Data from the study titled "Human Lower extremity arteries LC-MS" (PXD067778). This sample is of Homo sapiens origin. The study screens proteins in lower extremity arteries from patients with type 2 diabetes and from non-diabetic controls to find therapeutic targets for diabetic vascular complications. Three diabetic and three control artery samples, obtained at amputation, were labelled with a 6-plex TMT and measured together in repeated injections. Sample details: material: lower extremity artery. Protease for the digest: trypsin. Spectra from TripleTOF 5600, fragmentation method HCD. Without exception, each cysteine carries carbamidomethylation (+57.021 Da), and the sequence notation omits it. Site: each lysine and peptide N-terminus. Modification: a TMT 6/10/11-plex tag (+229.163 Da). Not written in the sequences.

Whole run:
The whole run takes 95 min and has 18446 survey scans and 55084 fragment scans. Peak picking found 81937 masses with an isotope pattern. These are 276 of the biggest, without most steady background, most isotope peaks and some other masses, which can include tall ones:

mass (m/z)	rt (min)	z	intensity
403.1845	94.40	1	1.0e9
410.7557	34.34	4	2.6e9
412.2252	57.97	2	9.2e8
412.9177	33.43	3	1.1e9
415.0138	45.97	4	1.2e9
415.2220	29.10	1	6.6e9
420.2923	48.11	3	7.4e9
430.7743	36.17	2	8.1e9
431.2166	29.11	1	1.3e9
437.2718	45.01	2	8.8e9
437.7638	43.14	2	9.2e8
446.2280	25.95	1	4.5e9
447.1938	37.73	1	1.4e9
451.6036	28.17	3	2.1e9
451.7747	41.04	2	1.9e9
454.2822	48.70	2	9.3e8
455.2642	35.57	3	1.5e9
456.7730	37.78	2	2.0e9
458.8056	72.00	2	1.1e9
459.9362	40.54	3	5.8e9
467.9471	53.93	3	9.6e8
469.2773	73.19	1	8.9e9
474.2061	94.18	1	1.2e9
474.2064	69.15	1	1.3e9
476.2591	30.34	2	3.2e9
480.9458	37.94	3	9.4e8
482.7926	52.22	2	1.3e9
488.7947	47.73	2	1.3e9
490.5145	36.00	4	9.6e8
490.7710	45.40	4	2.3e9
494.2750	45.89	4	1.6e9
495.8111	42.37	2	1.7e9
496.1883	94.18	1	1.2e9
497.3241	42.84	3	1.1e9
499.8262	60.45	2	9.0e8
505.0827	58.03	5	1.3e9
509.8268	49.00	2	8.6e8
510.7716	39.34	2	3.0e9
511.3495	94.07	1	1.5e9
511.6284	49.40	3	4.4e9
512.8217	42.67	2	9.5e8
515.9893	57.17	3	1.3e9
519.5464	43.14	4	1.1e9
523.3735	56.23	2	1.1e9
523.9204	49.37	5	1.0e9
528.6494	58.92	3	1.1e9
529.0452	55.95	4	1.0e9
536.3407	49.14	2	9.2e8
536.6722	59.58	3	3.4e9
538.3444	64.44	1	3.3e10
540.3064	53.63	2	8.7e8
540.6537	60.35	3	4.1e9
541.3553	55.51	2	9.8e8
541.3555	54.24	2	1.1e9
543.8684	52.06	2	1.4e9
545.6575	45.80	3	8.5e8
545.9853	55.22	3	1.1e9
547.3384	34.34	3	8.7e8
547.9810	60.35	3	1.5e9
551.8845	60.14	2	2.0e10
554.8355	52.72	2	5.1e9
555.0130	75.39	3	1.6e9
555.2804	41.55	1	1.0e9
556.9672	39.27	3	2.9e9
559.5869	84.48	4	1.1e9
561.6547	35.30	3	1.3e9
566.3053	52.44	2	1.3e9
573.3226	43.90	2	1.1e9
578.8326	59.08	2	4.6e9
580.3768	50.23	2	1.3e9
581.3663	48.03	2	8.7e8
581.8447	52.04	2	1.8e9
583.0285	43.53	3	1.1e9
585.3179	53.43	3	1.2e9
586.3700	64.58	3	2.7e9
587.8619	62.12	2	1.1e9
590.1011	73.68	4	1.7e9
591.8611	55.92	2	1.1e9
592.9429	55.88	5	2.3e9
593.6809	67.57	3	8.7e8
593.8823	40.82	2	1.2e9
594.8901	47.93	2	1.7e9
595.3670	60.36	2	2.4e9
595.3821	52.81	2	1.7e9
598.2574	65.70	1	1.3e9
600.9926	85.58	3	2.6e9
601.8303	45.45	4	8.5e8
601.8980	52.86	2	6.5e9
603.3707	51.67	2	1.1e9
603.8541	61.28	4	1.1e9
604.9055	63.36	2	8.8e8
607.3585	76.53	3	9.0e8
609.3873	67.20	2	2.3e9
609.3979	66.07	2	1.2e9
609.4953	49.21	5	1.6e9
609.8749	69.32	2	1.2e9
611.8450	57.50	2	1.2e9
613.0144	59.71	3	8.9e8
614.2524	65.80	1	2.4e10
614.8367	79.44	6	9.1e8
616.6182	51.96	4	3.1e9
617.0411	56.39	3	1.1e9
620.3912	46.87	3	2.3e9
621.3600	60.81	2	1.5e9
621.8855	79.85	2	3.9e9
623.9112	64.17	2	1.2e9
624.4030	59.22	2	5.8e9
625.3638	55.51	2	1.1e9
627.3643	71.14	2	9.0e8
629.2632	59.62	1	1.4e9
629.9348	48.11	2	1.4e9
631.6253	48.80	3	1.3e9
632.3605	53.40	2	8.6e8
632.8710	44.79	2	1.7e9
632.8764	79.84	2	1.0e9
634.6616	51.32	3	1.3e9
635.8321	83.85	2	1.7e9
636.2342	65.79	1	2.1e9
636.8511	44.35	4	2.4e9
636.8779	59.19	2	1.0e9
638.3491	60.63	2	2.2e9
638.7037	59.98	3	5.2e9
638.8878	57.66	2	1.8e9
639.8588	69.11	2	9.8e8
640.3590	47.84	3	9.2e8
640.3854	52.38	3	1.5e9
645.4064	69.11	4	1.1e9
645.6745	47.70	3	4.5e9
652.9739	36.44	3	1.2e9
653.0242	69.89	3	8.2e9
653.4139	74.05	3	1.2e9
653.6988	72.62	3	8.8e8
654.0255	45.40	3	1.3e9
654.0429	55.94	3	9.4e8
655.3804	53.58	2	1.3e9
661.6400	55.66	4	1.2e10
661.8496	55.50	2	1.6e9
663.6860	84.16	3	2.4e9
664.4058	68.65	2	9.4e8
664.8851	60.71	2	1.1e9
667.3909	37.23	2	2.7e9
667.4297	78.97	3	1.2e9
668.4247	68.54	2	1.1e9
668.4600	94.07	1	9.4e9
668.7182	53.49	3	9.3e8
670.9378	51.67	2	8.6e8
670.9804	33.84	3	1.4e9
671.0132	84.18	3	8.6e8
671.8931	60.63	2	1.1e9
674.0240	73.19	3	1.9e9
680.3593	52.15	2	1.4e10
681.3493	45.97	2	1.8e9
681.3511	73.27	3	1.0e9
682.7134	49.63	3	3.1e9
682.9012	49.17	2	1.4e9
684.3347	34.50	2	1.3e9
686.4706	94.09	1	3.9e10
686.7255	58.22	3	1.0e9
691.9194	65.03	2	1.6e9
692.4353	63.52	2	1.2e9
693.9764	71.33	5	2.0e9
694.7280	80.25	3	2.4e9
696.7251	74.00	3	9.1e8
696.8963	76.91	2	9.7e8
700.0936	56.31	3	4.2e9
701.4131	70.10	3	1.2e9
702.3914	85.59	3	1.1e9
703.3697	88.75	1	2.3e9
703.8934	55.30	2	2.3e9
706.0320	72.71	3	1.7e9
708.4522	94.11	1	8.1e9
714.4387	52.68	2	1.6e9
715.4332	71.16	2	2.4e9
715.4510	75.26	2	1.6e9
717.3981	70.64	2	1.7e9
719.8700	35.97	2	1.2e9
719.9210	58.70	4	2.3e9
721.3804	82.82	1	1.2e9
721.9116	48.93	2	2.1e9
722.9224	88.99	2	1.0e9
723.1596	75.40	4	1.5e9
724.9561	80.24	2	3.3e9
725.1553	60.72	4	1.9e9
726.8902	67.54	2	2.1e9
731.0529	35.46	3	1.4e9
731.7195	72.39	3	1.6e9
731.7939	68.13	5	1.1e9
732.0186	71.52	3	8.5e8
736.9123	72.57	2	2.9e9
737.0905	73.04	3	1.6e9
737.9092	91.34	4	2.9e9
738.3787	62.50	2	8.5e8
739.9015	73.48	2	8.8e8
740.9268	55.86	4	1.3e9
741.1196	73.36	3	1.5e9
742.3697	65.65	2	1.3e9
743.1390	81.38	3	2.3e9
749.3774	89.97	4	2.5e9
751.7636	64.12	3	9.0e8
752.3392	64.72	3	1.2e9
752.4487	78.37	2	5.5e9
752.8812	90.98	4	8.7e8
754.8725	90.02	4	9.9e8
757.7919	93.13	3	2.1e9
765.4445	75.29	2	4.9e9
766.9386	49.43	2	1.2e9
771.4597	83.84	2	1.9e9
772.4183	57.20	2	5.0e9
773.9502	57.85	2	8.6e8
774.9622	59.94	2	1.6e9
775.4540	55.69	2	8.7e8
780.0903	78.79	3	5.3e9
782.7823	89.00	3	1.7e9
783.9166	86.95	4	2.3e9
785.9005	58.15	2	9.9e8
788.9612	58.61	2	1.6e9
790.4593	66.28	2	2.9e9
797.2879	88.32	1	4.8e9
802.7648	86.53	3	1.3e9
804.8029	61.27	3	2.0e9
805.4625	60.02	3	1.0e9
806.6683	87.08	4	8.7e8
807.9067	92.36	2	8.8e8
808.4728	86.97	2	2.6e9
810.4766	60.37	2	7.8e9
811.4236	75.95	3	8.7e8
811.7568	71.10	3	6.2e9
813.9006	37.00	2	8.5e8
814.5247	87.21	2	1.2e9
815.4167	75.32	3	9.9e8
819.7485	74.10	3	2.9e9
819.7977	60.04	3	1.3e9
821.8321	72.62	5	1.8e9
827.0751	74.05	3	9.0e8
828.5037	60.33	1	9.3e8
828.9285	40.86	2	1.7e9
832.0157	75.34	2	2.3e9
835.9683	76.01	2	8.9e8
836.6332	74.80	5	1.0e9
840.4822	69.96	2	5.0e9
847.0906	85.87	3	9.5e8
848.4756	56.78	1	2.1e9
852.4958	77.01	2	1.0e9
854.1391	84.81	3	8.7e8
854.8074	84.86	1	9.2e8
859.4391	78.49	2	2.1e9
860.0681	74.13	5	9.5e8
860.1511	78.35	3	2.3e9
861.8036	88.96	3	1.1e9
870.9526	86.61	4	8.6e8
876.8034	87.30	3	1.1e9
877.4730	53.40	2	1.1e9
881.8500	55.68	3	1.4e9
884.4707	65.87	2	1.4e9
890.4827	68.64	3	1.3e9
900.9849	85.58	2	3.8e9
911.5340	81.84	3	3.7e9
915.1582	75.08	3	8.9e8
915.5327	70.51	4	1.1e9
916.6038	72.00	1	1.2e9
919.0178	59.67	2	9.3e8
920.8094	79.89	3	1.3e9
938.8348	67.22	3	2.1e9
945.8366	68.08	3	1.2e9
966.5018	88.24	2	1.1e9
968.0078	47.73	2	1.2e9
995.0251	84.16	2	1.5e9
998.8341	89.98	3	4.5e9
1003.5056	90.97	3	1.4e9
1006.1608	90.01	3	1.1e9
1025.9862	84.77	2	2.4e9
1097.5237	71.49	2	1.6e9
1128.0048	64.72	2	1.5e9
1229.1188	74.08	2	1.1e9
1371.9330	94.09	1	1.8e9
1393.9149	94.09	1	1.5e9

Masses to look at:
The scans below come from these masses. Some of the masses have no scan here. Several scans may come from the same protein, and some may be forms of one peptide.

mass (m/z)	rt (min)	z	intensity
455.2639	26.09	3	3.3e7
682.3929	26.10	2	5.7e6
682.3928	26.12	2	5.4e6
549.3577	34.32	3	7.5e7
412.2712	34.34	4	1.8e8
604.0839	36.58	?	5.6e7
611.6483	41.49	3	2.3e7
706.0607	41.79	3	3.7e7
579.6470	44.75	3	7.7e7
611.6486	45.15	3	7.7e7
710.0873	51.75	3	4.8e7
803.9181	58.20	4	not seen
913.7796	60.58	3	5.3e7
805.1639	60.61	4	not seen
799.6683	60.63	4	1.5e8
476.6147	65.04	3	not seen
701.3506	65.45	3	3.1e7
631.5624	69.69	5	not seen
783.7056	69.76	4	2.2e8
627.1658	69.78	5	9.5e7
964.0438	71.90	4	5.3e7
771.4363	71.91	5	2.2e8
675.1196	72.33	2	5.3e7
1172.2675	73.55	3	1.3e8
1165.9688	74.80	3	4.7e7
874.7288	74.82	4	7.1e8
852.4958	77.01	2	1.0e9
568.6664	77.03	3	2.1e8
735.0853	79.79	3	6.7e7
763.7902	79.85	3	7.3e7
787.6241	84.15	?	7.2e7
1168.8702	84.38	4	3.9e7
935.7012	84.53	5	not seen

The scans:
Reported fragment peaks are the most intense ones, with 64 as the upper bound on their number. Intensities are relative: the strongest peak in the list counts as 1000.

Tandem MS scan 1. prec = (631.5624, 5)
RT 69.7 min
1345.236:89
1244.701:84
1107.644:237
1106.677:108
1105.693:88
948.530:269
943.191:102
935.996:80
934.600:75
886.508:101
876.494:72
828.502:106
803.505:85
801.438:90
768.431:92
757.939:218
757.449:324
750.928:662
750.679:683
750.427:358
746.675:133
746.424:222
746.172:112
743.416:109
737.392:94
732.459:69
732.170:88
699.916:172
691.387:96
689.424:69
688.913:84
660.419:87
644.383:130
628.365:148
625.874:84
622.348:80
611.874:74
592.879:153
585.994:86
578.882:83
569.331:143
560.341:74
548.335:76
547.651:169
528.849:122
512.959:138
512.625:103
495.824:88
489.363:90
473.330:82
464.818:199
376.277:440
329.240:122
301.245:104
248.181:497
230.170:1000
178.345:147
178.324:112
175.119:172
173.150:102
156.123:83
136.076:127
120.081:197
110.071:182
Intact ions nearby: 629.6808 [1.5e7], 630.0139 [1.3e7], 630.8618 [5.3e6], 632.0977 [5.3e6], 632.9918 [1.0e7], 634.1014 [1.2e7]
Rank 1: VKLEQQVDDLEGSLEQEKK with a sodium ion in place of a proton (+21.982 Da); the site is not settled (confidence 90%)
Source protein: Myosin-7 (MYH7, P12883) (or a close relative)
Peak assignments: 230.17 is intact tag | 301.25 is a1 | 329.24 is b1 | 376.28 is y1 | 464.82 is b4++ | 495.82 is y4++ | 528.85 is b5++ | 547.65 is y10+++ | 560.34 is y5++ | 585.99 is y11+++ | 592.88 is b6++ | 688.91 is y8++ | 699.92 is b8++ | 757.45 is b9++ | 936.00 is y12++

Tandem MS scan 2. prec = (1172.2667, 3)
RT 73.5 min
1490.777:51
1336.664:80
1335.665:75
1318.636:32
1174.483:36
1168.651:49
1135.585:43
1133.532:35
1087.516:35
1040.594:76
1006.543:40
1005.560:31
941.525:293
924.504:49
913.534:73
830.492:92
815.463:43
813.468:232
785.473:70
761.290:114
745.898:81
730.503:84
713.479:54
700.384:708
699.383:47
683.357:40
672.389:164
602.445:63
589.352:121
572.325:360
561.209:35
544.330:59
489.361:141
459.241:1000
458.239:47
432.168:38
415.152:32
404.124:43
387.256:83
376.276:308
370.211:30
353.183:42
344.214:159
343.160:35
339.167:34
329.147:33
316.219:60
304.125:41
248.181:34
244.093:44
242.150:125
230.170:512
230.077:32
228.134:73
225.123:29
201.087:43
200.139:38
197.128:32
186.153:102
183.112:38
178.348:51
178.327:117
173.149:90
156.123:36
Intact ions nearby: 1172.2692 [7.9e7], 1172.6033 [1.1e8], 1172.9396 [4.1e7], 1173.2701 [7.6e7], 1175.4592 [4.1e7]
Rank 1: NDLQLQVQAEQDNLADAEERCDQLIK (confidence 99%)
Source protein: Myosin-7 (MYH7, P12883)
Peak assignments: 200.14 is int QV-CO | 201.09 is int AE | 228.13 is int QV | 230.08 is int DN | 230.17 is intact tag | 242.15 is int LQ | 244.09 is int QD | 316.22 is a1 | 329.15 is int QAE | 343.16 is int DNL | 344.21 is b1 | 370.21 is int QLQ | 376.28 is y1 | 404.12 is int CDQ | 432.17 is int RCD | 459.24 is b2 | 489.36 is y2 | 544.33 is a3 | 561.21 is int ERCD | 572.33 is b3 | 602.45 is y3 | 672.39 is a4 | 683.36 is b4-NH3 | 700.38 is b4 | 713.48 is y4-NH3 | 730.50 is y4 | 745.90 is y10++ | 785.47 is a5 | 813.47 is b5 | 913.53 is a6 | 924.50 is b6-NH3 | 941.53 is b6 | 1005.56 is y6 | 1040.59 is b7 | 1168.65 is b8 | 1490.78 is y10

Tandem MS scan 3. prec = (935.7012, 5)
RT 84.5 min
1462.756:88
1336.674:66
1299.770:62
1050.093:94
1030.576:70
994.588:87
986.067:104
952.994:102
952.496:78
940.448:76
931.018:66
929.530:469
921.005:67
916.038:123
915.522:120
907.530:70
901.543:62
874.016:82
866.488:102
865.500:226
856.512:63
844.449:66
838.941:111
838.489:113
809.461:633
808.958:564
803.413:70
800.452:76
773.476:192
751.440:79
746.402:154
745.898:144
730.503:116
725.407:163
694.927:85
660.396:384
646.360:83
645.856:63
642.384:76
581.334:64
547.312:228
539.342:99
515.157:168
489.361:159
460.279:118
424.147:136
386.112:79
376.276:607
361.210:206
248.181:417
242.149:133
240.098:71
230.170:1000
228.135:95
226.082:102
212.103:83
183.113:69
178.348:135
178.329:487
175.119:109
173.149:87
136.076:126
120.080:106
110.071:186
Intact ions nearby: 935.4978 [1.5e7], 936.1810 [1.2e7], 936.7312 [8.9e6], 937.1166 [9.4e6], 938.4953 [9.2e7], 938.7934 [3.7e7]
Rank 1: MVSLLQEKNDLQLQVQAEQDNLADAEERCDQLIK isolated at M+2 (confidence 95%)
Source protein: Myosin-7 (MYH7, P12883)
Peak assignments: 228.14 is int QV | 230.17 is intact tag | 242.15 is int LQ | 361.21 is b1 | 376.28 is y1 | 460.28 is b2 | 489.36 is y2 | 547.31 is b3 | 581.33 is y7++ | 642.38 is b4-H2O | 645.86 is y8++ | 646.36 is y8++ 13C | 660.40 is b4 | 730.50 is y4 | 745.90 is y10++ | 746.40 is y10++ 13C | 751.44 is b9++ | 773.48 is b5 | 800.45 is b10-NH3++ | 803.41 is y11++ | 808.96 is b10++ | 809.46 is b10++ 13C | 865.50 is b11++ | 901.54 is b6 | 921.01 is b12-NH3++ | 929.53 is b12++ | 952.50 is y14++ | 952.99 is y14++ 13C | 986.07 is b13++ | 1030.58 is b7 | 1050.09 is b14++

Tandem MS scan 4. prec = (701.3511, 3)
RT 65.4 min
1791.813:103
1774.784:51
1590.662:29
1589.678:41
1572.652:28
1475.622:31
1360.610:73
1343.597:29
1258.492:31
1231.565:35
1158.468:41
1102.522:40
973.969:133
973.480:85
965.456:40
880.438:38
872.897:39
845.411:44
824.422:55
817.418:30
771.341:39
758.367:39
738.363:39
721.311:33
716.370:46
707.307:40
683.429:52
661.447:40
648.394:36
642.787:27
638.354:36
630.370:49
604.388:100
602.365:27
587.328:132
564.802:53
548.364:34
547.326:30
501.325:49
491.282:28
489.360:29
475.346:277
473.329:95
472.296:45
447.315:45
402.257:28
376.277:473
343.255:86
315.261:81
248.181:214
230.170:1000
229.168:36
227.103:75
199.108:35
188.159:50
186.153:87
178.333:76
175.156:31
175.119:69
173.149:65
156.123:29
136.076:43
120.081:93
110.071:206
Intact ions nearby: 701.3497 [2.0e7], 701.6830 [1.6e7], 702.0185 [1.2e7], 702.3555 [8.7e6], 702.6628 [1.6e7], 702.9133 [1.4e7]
Rank 1: LEDEEEMNAELTAK, carrying a sodium ion in place of a proton (+21.982 Da) at an undetermined site (confidence 90%)
Source protein: Myosin-7 (MYH7, P12883) (or a close relative)
Peak assignments: 230.17 is intact tag | 315.26 is a1 | 343.26 is b1 | 376.28 is y1 | 447.32 is y2 | 472.30 is b2 | 548.36 is y3 | 564.80 is y8++ | 587.33 is b3 | 661.45 is y4 | 716.37 is b4 | 758.37 is y11++ | 817.42 is a5 | 845.41 is b5

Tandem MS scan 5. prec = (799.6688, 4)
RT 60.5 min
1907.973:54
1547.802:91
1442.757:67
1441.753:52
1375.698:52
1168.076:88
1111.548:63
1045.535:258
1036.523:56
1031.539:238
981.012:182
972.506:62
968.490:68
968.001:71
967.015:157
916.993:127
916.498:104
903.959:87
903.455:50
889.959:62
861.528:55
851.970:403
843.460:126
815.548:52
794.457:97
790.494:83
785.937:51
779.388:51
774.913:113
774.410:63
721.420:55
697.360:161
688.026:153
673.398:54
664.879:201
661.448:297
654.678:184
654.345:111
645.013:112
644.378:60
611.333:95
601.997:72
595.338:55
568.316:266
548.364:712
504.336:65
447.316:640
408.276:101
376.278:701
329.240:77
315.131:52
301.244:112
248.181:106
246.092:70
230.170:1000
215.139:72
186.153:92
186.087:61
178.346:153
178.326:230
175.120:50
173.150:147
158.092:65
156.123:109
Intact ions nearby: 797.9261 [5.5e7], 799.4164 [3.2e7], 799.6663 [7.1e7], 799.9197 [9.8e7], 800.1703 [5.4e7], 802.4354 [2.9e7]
Against scan 4, this peptide measures about 1093.61 Da heavier. The peaks in common include that scan's y1, y2, y3 and y4.
Rank 1: VKEMNERLEDEEEMNAELTAK (confidence 99%)
Source protein: Myosin-7 (MYH7, P12883) (or a close relative)
Peak assignments: 158.09 is int NA-CO | 186.09 is int NA | 215.14 is int LT | 230.17 is intact tag | 246.09 is int MN | 301.24 is a1 | 315.13 is int NAE | 329.24 is b1 | 376.28 is y1 | 408.28 is b3++ | 447.32 is y2 | 548.36 is y3 | 568.32 is b10+++ | 595.34 is b6++ | 611.33 is b11+++ | 654.35 is b12+++ | 654.68 is b12+++ 13C | 661.45 is y4 | 664.88 is b7-NH3++ | 673.40 is b7++ | 697.36 is b13+++ | 721.42 is b8-NH3++ | 785.94 is b9-NH3++ | 790.49 is y5 | 794.46 is b9++ | 815.55 is b3 | 843.46 is b10-NH3++ | 851.97 is b10++ | 861.53 is y6 | 916.50 is b11++ | 916.99 is b11++ 13C | 972.51 is b12-NH3++ | 981.01 is b12++ | 1036.52 is b13-H2O++ | 1045.54 is b13++ | 1168.08 is b15++

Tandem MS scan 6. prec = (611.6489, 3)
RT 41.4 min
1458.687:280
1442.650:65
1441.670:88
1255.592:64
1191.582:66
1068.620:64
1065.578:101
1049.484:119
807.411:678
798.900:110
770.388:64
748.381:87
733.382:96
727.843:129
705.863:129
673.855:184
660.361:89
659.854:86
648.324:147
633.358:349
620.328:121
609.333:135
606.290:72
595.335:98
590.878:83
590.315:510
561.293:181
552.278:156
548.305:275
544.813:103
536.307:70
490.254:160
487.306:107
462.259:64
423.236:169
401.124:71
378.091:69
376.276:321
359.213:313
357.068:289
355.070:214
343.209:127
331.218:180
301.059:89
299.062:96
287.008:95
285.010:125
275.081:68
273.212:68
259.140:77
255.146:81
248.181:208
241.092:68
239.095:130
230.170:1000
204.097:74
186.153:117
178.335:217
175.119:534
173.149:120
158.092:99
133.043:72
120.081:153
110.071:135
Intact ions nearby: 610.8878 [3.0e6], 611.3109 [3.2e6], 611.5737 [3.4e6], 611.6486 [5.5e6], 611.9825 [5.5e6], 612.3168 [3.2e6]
Rank 1: EMASM[Oxidation]KEEFTR (confidence 99%)
Source protein: Myosin-7 (MYH7, P12883)
Peak assignments: 120.08 is immonium F | 158.09 is y1-NH3 | 175.12 is y1 | 230.17 is intact tag | 259.14 is y2-NH3 | 331.22 is a1 | 359.21 is b1 | 423.24 is y3 | 462.26 is a2 | 490.25 is b2 | 552.28 is y4 | 561.29 is b3 | 590.32 is parent-CH4SO+++ | 620.33 is a4 | 648.32 is b4 | 770.39 is b9-H2O++

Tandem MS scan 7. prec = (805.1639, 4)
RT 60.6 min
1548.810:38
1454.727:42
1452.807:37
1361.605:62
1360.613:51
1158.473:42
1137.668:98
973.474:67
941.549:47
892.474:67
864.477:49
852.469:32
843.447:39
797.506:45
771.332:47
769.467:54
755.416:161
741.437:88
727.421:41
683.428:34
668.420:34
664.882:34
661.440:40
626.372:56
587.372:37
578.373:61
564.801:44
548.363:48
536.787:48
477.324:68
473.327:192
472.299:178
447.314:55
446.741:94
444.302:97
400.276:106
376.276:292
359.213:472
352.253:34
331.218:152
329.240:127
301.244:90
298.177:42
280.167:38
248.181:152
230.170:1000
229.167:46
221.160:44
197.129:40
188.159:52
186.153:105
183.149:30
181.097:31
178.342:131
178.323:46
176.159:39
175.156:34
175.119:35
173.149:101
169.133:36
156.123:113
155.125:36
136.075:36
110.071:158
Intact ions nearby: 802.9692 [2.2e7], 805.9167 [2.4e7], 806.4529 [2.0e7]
Rank 1: VKEMNERLEDEEEMNAELTAK, carrying a sodium ion in place of a proton (+21.982 Da) at an undetermined site (confidence 40%)
Source protein: Myosin-7 (MYH7, P12883) (or a close relative), if the peptide is right
Peak assignments: 230.17 is intact tag | 301.24 is a1 | 329.24 is b1 | 376.28 is y1 | 447.31 is y2 | 548.36 is y3 | 564.80 is y8++ | 664.88 is b7-NH3++ | 843.45 is b10-NH3++

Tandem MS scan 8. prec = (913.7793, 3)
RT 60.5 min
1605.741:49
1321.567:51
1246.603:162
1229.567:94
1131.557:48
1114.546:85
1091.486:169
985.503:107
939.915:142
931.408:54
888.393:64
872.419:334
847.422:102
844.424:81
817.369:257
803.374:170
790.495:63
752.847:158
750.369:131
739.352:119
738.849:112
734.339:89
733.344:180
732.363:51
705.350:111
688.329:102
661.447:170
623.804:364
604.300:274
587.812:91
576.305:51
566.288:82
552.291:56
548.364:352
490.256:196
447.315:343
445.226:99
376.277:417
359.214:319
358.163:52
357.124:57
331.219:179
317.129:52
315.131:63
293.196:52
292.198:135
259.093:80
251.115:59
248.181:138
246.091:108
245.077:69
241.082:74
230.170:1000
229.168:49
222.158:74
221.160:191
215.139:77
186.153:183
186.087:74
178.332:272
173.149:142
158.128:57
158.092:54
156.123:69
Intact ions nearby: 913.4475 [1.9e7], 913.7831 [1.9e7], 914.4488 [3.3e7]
Against scan 5, this peptide measures about 456.33 Da lighter. The peaks in common include that scan's y1, y2, y3, y4 and y5. Moved by the same mass, divided by the ion's charge: scan 5's b3 to 359.21 (b1 here), b7++ to 445.23 (b5++ here), b9++ to 566.29 (b7++ here), b10++ to 623.80 (b8++ here), b11++ to 688.33 (b9++ here).
Rank 1: EMNERLEDEEEMNAELTAK (confidence 99%)
Source protein: Myosin-7 (MYH7, P12883) (or a close relative)
Peak assignments: 158.09 is int NA-CO | 186.09 is int NA | 215.14 is int LT | 230.17 is intact tag | 241.08 is int EE-H2O | 245.08 is int ED | 246.09 is int MN | 259.09 is int EE | 315.13 is int NAE | 317.13 is int MNA | 331.22 is a1 | 358.16 is int LED | 359.21 is b1 | 376.28 is y1 | 445.23 is b5++ | 447.32 is y2 | 490.26 is b2 | 548.36 is y3 | 566.29 is b7++ | 576.31 is a3 | 604.30 is b3 | 623.80 is b8++ | 661.45 is y4 | 688.33 is b9++ | 705.35 is a4 | 733.34 is b4 | 752.85 is b10++ | 790.50 is y5 | 817.37 is b11++ | 872.42 is b5-NH3 | 939.92 is b13++ | 985.50 is b6-NH3 | 1114.55 is b7-NH3 | 1229.57 is b8-NH3 | 1246.60 is b8

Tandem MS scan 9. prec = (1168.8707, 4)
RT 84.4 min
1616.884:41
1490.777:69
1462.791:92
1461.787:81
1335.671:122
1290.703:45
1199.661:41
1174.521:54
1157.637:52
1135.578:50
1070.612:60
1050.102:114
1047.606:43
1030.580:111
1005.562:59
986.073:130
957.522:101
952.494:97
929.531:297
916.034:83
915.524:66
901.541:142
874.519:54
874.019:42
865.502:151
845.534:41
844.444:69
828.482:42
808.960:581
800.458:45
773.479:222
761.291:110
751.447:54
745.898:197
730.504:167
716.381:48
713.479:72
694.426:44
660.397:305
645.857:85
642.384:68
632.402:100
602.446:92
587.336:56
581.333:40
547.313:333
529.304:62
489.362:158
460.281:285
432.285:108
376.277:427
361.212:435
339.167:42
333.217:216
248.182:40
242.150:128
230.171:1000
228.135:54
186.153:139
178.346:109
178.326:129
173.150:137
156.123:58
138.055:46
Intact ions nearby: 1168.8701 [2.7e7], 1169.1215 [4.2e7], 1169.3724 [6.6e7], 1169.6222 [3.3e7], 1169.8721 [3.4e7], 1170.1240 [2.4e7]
Compared with scan 2, the neutral mass is about 1157.68 Da heavier. Recurring here: scan 2's y1, y2, y3, y4, y6, y10 and y10++.
Rank 1: MVSLLQEKNDLQLQVQAEQDNLADAEERCDQLIK (confidence 99%)
Source protein: Myosin-7 (MYH7, P12883)
Peak assignments: 228.14 is int QV | 230.17 is intact tag | 242.15 is int LQ | 333.22 is a1 | 361.21 is b1 | 376.28 is y1 | 432.29 is a2 | 460.28 is b2 | 489.36 is y2 | 529.30 is b3-H2O | 547.31 is b3 | 581.33 is y7++ | 587.34 is int KND | 602.45 is y3 | 632.40 is a4 | 642.38 is b4-H2O | 645.86 is y8++ | 660.40 is b4 | 694.43 is b8++ | 713.48 is y4-NH3 | 716.38 is int EKND | 730.50 is y4 | 745.90 is y10++ | 751.45 is b9++ | 773.48 is b5 | 808.96 is b10++ | 845.53 is y5 | 865.50 is b11++ | 901.54 is b6 | 929.53 is b12++ | 952.49 is y14++ | 986.07 is b13++ | 1005.56 is y6 | 1030.58 is b7 | 1050.10 is b14++ | 1290.70 is y8 | 1490.78 is y10

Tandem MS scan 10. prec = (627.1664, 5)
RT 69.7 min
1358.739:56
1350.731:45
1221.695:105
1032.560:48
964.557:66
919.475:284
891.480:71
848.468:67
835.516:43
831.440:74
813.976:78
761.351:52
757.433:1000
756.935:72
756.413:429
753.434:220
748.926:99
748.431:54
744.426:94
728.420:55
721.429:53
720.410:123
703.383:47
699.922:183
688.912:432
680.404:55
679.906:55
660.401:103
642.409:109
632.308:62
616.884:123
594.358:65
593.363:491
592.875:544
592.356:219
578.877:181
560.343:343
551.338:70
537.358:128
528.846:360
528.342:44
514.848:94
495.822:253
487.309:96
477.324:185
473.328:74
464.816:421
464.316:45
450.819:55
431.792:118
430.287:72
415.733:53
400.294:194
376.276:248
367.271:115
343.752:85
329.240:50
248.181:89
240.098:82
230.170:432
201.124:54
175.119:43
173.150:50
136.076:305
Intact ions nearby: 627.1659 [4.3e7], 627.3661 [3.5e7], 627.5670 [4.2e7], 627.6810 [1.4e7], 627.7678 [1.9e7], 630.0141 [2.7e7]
Compared with scan 1, the neutral mass is about 21.98 Da lighter. Shared peaks include scan 1's b5++, b6++, b8++, b9++, y1, y4++, y5++ and y8++.
Rank 1: VKLEQQVDDLEGSLEQEKK (confidence 99%)
Source protein: Myosin-7 (MYH7, P12883) (or a close relative)
Peak assignments: 201.12 is int SL | 230.17 is intact tag | 329.24 is b1 | 343.75 is b2++ | 367.27 is y2++ | 376.28 is y1 | 400.29 is b3++ | 431.79 is y3++ | 464.82 is b4++ | 487.31 is y4-NH3++ | 495.82 is y4++ | 528.85 is b5++ | 551.34 is y5-H2O++ | 560.34 is y5++ | 592.88 is b6++ | 616.88 is y6++ | 642.41 is b7++ | 660.40 is y7++ | 679.91 is y8-H2O++ | 680.40 is y8-NH3++ | 688.91 is y8++ | 699.92 is b8++ | 744.43 is y9-H2O++ | 748.43 is b9-H2O++ | 748.93 is b9-NH3++ | 753.43 is y9++ | 757.43 is b9++ | 813.98 is b10++

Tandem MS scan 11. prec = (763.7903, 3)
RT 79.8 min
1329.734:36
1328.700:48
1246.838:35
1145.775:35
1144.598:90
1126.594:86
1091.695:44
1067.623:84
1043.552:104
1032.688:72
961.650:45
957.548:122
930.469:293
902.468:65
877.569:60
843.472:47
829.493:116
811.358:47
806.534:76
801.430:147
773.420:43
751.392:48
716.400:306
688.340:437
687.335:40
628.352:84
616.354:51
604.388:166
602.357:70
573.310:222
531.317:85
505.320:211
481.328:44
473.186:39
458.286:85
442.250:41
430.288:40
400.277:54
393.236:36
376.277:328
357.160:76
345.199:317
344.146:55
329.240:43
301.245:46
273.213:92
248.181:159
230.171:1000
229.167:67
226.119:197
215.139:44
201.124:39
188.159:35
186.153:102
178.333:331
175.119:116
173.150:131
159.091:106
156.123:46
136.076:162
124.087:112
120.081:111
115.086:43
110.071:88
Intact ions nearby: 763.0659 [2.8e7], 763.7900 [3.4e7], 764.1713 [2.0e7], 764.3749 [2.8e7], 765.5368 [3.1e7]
Rank 1: DIDDLELTLAKVEK (confidence 99%)
Source protein: Myosin-7 (MYH7, P12883) (or a close relative)
Peak assignments: 230.17 is intact tag | 344.15 is int IDD | 345.20 is b1 | 376.28 is y1 | 430.29 is a2 | 458.29 is b2 | 481.33 is y4++ | 505.32 is y2 | 573.31 is b3 | 604.39 is y3 | 688.34 is b4 | 801.43 is b5 | 902.47 is a6 | 930.47 is b6 | 957.55 is b13++ | 961.65 is y4 | 1032.69 is y5 | 1043.55 is b7 | 1126.59 is b8-H2O | 1144.60 is b8 | 1145.78 is y6

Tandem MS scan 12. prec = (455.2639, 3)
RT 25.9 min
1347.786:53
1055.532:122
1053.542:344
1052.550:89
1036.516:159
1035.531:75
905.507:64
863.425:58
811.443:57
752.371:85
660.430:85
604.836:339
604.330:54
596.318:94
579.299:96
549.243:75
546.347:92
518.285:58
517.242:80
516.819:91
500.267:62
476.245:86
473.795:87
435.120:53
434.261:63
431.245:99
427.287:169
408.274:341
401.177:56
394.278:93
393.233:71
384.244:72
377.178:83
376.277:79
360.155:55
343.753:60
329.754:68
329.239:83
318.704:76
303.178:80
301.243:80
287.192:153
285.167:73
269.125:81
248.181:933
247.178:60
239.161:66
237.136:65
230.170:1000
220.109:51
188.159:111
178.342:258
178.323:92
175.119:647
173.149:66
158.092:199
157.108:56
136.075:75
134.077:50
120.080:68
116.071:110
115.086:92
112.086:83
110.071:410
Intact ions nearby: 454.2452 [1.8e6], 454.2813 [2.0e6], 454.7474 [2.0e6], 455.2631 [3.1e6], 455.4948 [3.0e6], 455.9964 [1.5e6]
Rank 1: VKEMNER (confidence 90%)
Source protein: Myosin-7 (MYH7, P12883) (or a close relative)
Peak assignments: 112.09 is immonium R-NH3 | 157.11 is y1-H2O | 158.09 is y1-NH3 | 175.12 is y1 | 230.17 is intact tag | 301.24 is a1 | 329.24 is b1 | 343.75 is b2++ | 401.18 is y3-NH3 | 408.27 is b3++ | 473.80 is b4++ | 518.29 is y6++ | 549.24 is y4 | 1035.53 is y6

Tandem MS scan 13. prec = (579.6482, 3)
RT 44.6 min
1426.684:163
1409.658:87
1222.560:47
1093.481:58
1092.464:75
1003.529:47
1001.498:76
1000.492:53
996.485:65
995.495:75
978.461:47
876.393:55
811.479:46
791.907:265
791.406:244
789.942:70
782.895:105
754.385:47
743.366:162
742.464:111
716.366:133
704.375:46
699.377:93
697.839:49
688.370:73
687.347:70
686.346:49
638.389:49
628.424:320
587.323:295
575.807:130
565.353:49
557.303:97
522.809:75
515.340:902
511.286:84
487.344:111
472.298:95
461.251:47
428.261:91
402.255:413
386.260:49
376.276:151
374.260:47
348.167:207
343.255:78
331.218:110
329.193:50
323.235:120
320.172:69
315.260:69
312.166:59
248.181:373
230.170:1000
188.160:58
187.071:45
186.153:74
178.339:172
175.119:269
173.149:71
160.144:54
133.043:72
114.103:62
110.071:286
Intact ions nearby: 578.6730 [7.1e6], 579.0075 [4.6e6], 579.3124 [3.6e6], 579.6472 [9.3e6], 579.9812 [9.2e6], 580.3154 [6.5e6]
Rank 1: LEDECSELKR (confidence 99%)
Source protein: Myosin-7 (MYH7, P12883)
Peak assignments: 133.04 is immonium C(cam) | 175.12 is y1 | 230.17 is intact tag | 315.26 is a1 | 323.24 is y3++ | 343.26 is b1 | 472.30 is b2 | 511.29 is y6++ | 575.81 is y7++ | 587.32 is b3 | 688.37 is a4 | 697.84 is y9++ | 716.37 is b4 | 876.39 is b5 | 1092.46 is b7

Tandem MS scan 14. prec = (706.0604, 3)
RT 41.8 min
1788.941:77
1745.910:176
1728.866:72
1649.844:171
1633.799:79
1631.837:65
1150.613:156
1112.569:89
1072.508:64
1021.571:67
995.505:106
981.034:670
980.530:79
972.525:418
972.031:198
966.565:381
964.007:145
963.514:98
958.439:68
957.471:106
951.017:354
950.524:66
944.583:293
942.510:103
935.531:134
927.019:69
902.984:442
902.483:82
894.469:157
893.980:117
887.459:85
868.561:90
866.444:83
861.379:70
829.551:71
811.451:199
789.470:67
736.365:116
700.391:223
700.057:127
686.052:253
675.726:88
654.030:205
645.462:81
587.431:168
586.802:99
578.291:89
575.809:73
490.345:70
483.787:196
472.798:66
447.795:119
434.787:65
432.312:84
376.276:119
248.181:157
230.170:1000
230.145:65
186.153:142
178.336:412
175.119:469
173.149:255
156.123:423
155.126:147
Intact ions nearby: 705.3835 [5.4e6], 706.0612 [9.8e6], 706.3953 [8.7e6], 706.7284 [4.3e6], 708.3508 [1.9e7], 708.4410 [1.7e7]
Compared with scan 13, this peptide measures about 379.24 Da heavier. The peaks in common include scan 13's y1 and y7++. Shifted by that mass: scan 13's b3 to 966.57 (b4 here).
Rank 1: KLEDECSELKR, carrying a sodium ion in place of a proton (+21.982 Da) at an undetermined site (confidence 90%)
Source protein: Myosin-7 (MYH7, P12883)
Peak assignments: 175.12 is y1 | 230.17 is intact tag | 483.79 is b4++ | 575.81 is y7++ | 587.43 is b1 | 645.46 is y3 | 700.06 is parent-H2O+++ | 700.39 is parent-NH3+++ | 736.37 is b8++ | 966.57 is b4 | 1021.57 is y6 | 1150.61 is y7

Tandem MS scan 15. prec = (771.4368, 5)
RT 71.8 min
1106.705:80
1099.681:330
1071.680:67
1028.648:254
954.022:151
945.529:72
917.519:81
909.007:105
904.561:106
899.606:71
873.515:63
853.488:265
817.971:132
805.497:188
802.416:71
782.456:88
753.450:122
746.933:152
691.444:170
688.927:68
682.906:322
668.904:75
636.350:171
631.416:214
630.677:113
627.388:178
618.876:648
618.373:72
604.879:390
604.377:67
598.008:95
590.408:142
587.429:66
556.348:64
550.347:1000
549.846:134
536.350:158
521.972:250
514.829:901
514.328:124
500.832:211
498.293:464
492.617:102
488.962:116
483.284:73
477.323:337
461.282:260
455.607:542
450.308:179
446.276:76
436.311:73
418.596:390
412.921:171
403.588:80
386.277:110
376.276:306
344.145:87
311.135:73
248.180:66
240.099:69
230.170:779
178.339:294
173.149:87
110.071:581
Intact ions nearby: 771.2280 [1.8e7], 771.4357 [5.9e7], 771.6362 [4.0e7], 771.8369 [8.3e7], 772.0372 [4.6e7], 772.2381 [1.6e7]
Rank 1: KALQEAHQQALDDLQAEEDKVNTLTK (confidence 99%)
Source protein: Myosin-7 (MYH7, P12883)
Peak assignments: 110.07 is immonium H | 230.17 is intact tag | 344.15 is int LDD | 376.28 is y1 | 386.28 is b3++ | 412.92 is b7+++ | 450.31 is b4++ | 455.61 is b8+++ | 477.32 is y2 | 498.29 is b9+++ | 514.83 is b5++ | 521.97 is b10+++ | 550.35 is b6++ | 587.43 is b1 | 590.41 is y3 | 598.01 is b12+++ | 618.88 is b7++ | 631.42 is y7++ | 636.35 is b13+++ | 682.91 is b8++ | 688.93 is y8++ | 746.93 is b9++ | 753.45 is y9++ | 782.46 is b10++ | 805.50 is y5 | 817.97 is y10++ | 853.49 is y11++ | 899.61 is b4 | 904.56 is y6 | 909.01 is y12-NH3++ | 917.52 is y12++ | 954.02 is b13++ | 1028.65 is b5 | 1099.68 is b6

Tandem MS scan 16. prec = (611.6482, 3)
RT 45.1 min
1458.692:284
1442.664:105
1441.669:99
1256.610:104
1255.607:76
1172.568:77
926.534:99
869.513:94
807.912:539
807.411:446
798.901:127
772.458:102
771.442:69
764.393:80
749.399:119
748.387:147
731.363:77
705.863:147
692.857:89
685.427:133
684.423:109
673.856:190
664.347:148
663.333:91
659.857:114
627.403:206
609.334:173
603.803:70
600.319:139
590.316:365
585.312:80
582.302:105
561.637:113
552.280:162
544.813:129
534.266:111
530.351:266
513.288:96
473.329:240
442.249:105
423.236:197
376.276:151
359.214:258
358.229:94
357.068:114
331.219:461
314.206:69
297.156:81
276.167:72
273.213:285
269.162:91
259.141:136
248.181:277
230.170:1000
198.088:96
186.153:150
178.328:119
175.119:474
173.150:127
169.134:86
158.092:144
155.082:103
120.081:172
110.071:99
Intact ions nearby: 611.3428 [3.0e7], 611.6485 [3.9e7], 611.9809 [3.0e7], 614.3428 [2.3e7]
The same precursor as scan 6, but 4 min later. A modification may sit on another residue here, which would move the fragments between the two sites. Recurring here: scan 6's b1, y1, y3 and y4.
Rank 1: EM[Oxidation]ASMKEEFTR (confidence 98%)
Source protein: Myosin-7 (MYH7, P12883)
Peak assignments: 120.08 is immonium F | 158.09 is y1-NH3 | 175.12 is y1 | 230.17 is intact tag | 259.14 is y2-NH3 | 276.17 is y2 | 331.22 is a1 | 359.21 is b1 | 423.24 is y3 | 442.25 is b2-CH4SO | 513.29 is b3-CH4SO | 534.27 is y4-H2O | 552.28 is y4 | 585.31 is y7++ | 590.32 is parent-CH4SO+++ | 600.32 is b4-CH4SO | 664.35 is y9++ | 705.86 is b8++ | 731.36 is b5-CH4SO

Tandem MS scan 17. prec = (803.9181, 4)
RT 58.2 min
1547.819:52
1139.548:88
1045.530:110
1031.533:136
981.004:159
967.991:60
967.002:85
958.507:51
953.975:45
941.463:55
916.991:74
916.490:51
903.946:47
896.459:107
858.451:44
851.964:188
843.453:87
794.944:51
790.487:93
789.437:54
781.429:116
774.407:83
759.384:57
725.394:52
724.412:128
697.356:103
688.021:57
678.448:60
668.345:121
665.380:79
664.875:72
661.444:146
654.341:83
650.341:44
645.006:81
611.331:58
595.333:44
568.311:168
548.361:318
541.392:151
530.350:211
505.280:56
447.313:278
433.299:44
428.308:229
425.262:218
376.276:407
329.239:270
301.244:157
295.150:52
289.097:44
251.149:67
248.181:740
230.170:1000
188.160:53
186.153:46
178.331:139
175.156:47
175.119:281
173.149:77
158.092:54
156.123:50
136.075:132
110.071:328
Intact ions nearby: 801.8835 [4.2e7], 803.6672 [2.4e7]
Rank 1: VKEMNERLEDEEEM[Oxidation]NAELTAK isolated at M+1 (confidence 98%)
Source protein: Myosin-7 (MYH7, P12883) (or a close relative)
Peak assignments: 230.17 is intact tag | 301.24 is a1 | 329.24 is b1 | 376.28 is y1 | 447.31 is y2 | 530.35 is y3-H2O | 548.36 is y3 | 568.31 is b10+++ | 595.33 is b6++ | 611.33 is b11+++ | 654.34 is b12+++ | 661.44 is y4 | 664.88 is b7-NH3++ | 665.38 is b7-NH3++ 13C | 697.36 is b13+++ | 790.49 is y5 | 843.45 is b10-NH3++ | 851.96 is b10++ | 916.49 is b11++ | 916.99 is b11++ 13C | 981.00 is b12++ | 1045.53 is b13++

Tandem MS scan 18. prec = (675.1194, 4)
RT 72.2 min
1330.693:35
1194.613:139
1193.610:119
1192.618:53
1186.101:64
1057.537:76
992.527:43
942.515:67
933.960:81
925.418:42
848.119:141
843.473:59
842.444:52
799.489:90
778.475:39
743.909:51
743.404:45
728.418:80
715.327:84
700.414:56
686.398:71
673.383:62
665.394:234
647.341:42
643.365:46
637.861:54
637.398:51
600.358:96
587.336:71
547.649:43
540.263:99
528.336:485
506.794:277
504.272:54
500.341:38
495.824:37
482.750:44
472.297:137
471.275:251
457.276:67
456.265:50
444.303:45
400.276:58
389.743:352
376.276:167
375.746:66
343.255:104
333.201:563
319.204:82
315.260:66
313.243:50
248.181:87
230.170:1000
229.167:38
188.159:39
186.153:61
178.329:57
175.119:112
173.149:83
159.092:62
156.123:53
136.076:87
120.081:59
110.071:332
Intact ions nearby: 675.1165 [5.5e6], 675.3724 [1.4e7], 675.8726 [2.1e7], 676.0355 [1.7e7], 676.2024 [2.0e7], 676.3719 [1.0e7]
Rank 1: unknown

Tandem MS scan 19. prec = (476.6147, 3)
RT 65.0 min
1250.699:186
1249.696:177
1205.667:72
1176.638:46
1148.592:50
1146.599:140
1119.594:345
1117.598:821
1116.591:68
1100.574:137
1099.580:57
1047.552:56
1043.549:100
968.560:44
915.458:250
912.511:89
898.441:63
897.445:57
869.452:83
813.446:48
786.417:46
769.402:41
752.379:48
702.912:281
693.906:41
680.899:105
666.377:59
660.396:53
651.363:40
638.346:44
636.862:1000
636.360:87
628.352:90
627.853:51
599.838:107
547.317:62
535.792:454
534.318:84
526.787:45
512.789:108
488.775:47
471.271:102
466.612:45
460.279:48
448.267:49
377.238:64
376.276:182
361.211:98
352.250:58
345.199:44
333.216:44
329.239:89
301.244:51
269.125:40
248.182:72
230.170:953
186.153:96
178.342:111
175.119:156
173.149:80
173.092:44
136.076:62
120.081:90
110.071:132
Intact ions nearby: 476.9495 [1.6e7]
Rank 1: MVSLLQEK, carrying a sodium ion in place of a proton (+21.982 Da) at an undetermined site (confidence 40%)
Source protein: Myosin-7 (MYH7, P12883) (or a close relative), if the peptide is right
Peak assignments: 230.17 is intact tag | 333.22 is a1 | 361.21 is b1 | 376.28 is y1 | 460.28 is b2 | 534.32 is y7++ | 547.32 is b3 | 660.40 is b4 | 968.56 is y6

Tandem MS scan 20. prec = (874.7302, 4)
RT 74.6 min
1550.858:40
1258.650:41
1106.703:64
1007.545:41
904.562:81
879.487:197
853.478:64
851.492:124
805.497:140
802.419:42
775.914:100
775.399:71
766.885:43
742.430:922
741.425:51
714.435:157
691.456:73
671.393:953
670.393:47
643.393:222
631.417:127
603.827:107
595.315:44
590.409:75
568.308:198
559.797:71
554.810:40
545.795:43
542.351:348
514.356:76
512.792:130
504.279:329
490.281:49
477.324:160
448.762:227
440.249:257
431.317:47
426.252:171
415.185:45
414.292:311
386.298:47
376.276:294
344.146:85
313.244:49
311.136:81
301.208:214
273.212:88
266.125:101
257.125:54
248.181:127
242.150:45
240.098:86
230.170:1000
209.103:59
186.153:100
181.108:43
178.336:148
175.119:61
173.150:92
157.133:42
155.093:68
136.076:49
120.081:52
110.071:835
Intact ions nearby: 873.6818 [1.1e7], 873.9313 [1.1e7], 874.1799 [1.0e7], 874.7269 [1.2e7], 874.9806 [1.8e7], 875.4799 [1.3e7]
Relative to scan 15, the neutral mass is about 357.26 Da lighter. Shared peaks include that scan's y1, y2, y3, y5, y6 and y7++. Moved by the same mass, divided by the ion's charge: scan 15's b4 to 542.35 (b3 here), b5 to 671.39 (b4 here), b6 to 742.43 (b5 here), b7++ to 440.25 (b6++ here), b8++ to 504.28 (b7++ here).
Rank 1: ALQEAHQQALDDLQAEEDKVNTLTK (confidence 99%)
Source protein: Myosin-7 (MYH7, P12883)
Peak assignments: 110.07 is immonium H | 181.11 is int AH-CO | 209.10 is int AH | 230.17 is intact tag | 242.15 is int LQ | 257.13 is int QQ | 266.13 is int HQ | 273.21 is a1 | 301.21 is b1 | 344.15 is int LDD | 376.28 is y1 | 386.30 is a2 | 414.29 is b2 | 415.19 is int ALDD | 440.25 is b6++ | 477.32 is y2 | 504.28 is b7++ | 514.36 is a3 | 542.35 is b3 | 559.80 is b8-NH3++ | 568.31 is b8++ | 590.41 is y3 | 595.32 is b9-NH3++ | 603.83 is b9++ | 631.42 is y7++ | 671.39 is b4 | 691.46 is y4 | 714.44 is a5 | 742.43 is b5 | 766.89 is b12-NH3++ | 775.40 is b12++ | 805.50 is y5 | 851.49 is a6 | 879.49 is b6 | 904.56 is y6 | 1007.55 is b7

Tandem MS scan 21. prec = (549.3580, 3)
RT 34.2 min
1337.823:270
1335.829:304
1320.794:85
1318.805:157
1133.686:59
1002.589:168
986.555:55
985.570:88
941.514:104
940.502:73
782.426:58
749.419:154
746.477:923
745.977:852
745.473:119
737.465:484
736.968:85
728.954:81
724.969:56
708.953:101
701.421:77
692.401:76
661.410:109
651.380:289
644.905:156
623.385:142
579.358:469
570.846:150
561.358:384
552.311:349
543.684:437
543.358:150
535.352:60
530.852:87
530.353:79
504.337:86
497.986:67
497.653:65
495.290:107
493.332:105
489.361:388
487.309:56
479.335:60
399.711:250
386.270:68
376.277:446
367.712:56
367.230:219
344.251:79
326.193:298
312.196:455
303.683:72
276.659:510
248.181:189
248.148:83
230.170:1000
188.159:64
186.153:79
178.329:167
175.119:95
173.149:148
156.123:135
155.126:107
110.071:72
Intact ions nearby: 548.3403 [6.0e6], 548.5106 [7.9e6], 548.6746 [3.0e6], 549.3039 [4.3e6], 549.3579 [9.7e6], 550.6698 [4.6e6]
Rank 1: RKLEGDLK (confidence 99%)
Source protein: Myosin-7 (MYH7, P12883) (or a close relative)
Peak assignments: 230.17 is intact tag | 376.28 is y1 | 386.27 is b1 | 489.36 is y2 | 493.33 is b4++ | 543.36 is parent-H2O+++ | 543.68 is parent-NH3+++ | 570.85 is b6-NH3++ | 579.36 is b6++ | 661.41 is y4

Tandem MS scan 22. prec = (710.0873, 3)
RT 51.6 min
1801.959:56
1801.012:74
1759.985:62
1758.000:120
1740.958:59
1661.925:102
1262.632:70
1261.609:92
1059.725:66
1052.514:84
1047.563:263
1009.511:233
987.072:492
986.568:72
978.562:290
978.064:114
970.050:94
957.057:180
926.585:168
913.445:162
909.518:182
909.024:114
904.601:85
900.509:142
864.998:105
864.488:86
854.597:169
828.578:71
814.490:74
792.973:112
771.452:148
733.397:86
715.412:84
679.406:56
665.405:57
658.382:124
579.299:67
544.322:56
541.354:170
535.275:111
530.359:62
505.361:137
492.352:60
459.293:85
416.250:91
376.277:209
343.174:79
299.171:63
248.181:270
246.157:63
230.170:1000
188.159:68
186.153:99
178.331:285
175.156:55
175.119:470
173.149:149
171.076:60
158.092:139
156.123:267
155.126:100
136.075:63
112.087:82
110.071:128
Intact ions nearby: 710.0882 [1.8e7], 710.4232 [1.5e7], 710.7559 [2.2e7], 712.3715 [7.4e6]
Rank 1: KKDFELNALNAR and a sodium ion in place of a proton (+21.982 Da), position not fixed by the fragments (confidence 40%)
Source protein: Myosin-7 (MYH7, P12883), if the peptide is right
Peak assignments: 112.09 is immonium R-NH3 | 158.09 is y1-NH3 | 175.12 is y1 | 230.17 is intact tag | 246.16 is y2 | 343.17 is y3-NH3 | 530.36 is b3++ | 535.28 is y9++ | 544.32 is y5 | 679.41 is b5++ | 771.45 is y7 | 792.97 is b7++ | 1052.51 is y9-NH3 | 1059.73 is b3

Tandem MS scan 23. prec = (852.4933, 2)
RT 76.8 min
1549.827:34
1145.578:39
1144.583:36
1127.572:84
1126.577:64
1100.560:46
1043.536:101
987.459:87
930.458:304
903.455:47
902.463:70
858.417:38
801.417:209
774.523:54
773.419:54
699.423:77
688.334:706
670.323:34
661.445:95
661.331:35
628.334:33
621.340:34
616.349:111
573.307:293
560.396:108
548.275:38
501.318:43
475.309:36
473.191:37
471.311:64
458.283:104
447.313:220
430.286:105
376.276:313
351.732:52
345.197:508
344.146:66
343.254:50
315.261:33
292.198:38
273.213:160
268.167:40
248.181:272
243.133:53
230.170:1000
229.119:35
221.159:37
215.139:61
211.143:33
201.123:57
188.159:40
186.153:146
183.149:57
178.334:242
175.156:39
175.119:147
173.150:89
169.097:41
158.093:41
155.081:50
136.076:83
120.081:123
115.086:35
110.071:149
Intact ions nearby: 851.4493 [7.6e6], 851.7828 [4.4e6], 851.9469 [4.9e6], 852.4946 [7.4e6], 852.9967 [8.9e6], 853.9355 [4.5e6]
Relative to scan 11, this peptide measures about 585.38 Da lighter. The peaks in common include scan 11's b2, b3, b4, b5, b6, b7, b8 and y1. Shifted by that mass: scan 11's y5 to 447.31 (y2 here), y6 to 560.40 (y3 here).
Rank 1: DIDDLELTLAK (confidence 99%)
Source protein: Myosin-7 (MYH7, P12883) (or a close relative)
Peak assignments: 201.12 is int ID-CO | 215.14 is int LT | 229.12 is int ID | 230.17 is intact tag | 243.13 is int LE | 344.15 is int IDD | 345.20 is b1 | 376.28 is y1 | 430.29 is a2 | 447.31 is y2 | 458.28 is b2 | 473.19 is int DDLE | 560.40 is y3 | 573.31 is b3 | 661.45 is y4 | 670.32 is b4-H2O | 688.33 is b4 | 773.42 is a5 | 774.52 is y5 | 801.42 is b5 | 902.46 is a6 | 930.46 is b6 | 1043.54 is b7 | 1126.58 is b8-H2O | 1127.57 is b8-H2O 13C | 1144.58 is b8 | 1145.58 is b8 13C

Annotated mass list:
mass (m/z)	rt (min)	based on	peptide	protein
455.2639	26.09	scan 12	VKEMNER	MYH7 (or a close relative)
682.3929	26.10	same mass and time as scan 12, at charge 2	VKEMNER	MYH7 (or a close relative)
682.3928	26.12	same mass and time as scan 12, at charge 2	VKEMNER	MYH7 (or a close relative)
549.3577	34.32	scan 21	RKLEGDLK	MYH7 (or a close relative)
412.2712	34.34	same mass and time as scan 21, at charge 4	RKLEGDLK	MYH7 (or a close relative)
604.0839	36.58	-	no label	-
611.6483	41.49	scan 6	EMASM[Oxidation]KEEFTR	MYH7
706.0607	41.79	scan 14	KLEDECSELKR, carrying a sodium ion in place of a proton (+21.982 Da) at an undetermined site	MYH7
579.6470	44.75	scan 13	LEDECSELKR	MYH7
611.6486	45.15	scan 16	EM[Oxidation]ASMKEEFTR	MYH7
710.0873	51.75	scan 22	KKDFELNALNAR with a sodium ion in place of a proton (+21.982 Da) (unlocalised) (only a guess)	MYH7, if the peptide is right
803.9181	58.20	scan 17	VKEMNERLEDEEEM[Oxidation]NAELTAK isolated at M+1	MYH7 (or a close relative)
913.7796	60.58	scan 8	EMNERLEDEEEMNAELTAK	MYH7 (or a close relative)
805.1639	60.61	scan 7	VKEMNERLEDEEEMNAELTAK, carrying a sodium ion in place of a proton (+21.982 Da) at an undetermined site (only a guess)	MYH7 (or a close relative), if the peptide is right
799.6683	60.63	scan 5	VKEMNERLEDEEEMNAELTAK	MYH7 (or a close relative)
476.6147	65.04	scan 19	MVSLLQEK with a sodium ion in place of a proton (+21.982 Da); the site is not settled (only a guess)	MYH7 (or a close relative), if the peptide is right
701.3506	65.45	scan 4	LEDEEEMNAELTAK with a sodium ion in place of a proton (+21.982 Da); the site is not settled	MYH7 (or a close relative)
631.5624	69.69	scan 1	VKLEQQVDDLEGSLEQEKK with a sodium ion in place of a proton (+21.982 Da) (unlocalised)	MYH7 (or a close relative)
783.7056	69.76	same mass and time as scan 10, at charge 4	VKLEQQVDDLEGSLEQEKK	MYH7 (or a close relative)
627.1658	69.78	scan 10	VKLEQQVDDLEGSLEQEKK	MYH7 (or a close relative)
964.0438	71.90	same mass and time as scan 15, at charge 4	KALQEAHQQALDDLQAEEDKVNTLTK	MYH7
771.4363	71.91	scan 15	KALQEAHQQALDDLQAEEDKVNTLTK	MYH7
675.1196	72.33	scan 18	no label	-
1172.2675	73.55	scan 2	NDLQLQVQAEQDNLADAEERCDQLIK	MYH7
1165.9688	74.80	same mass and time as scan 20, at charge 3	ALQEAHQQALDDLQAEEDKVNTLTK	MYH7
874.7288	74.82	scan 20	ALQEAHQQALDDLQAEEDKVNTLTK	MYH7
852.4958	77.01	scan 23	DIDDLELTLAK	MYH7 (or a close relative)
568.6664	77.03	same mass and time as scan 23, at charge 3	DIDDLELTLAK	MYH7 (or a close relative)
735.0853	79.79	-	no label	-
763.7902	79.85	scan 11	DIDDLELTLAKVEK	MYH7 (or a close relative)
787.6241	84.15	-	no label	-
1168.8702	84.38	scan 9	MVSLLQEKNDLQLQVQAEQDNLADAEERCDQLIK	MYH7
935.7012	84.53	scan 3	MVSLLQEKNDLQLQVQAEQDNLADAEERCDQLIK isolated at M+2	MYH7

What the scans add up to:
- Scans 1, 2, 3, 4, 5, 6, 8, 9, 10, 11, 12, 13, 14, 15, 16, 17, 20, 21 and 23: 15 peptides of Myosin-7 (MYH7, P12883). These scans cover residues 848-858, 877-910, 919-939, 942-966, 997-1022, 1025-1043 and 1053-1060 of its 1935 residues. 8 of the peptides could also come from a close relative. Scans 7, 19 and 22 may belong here too.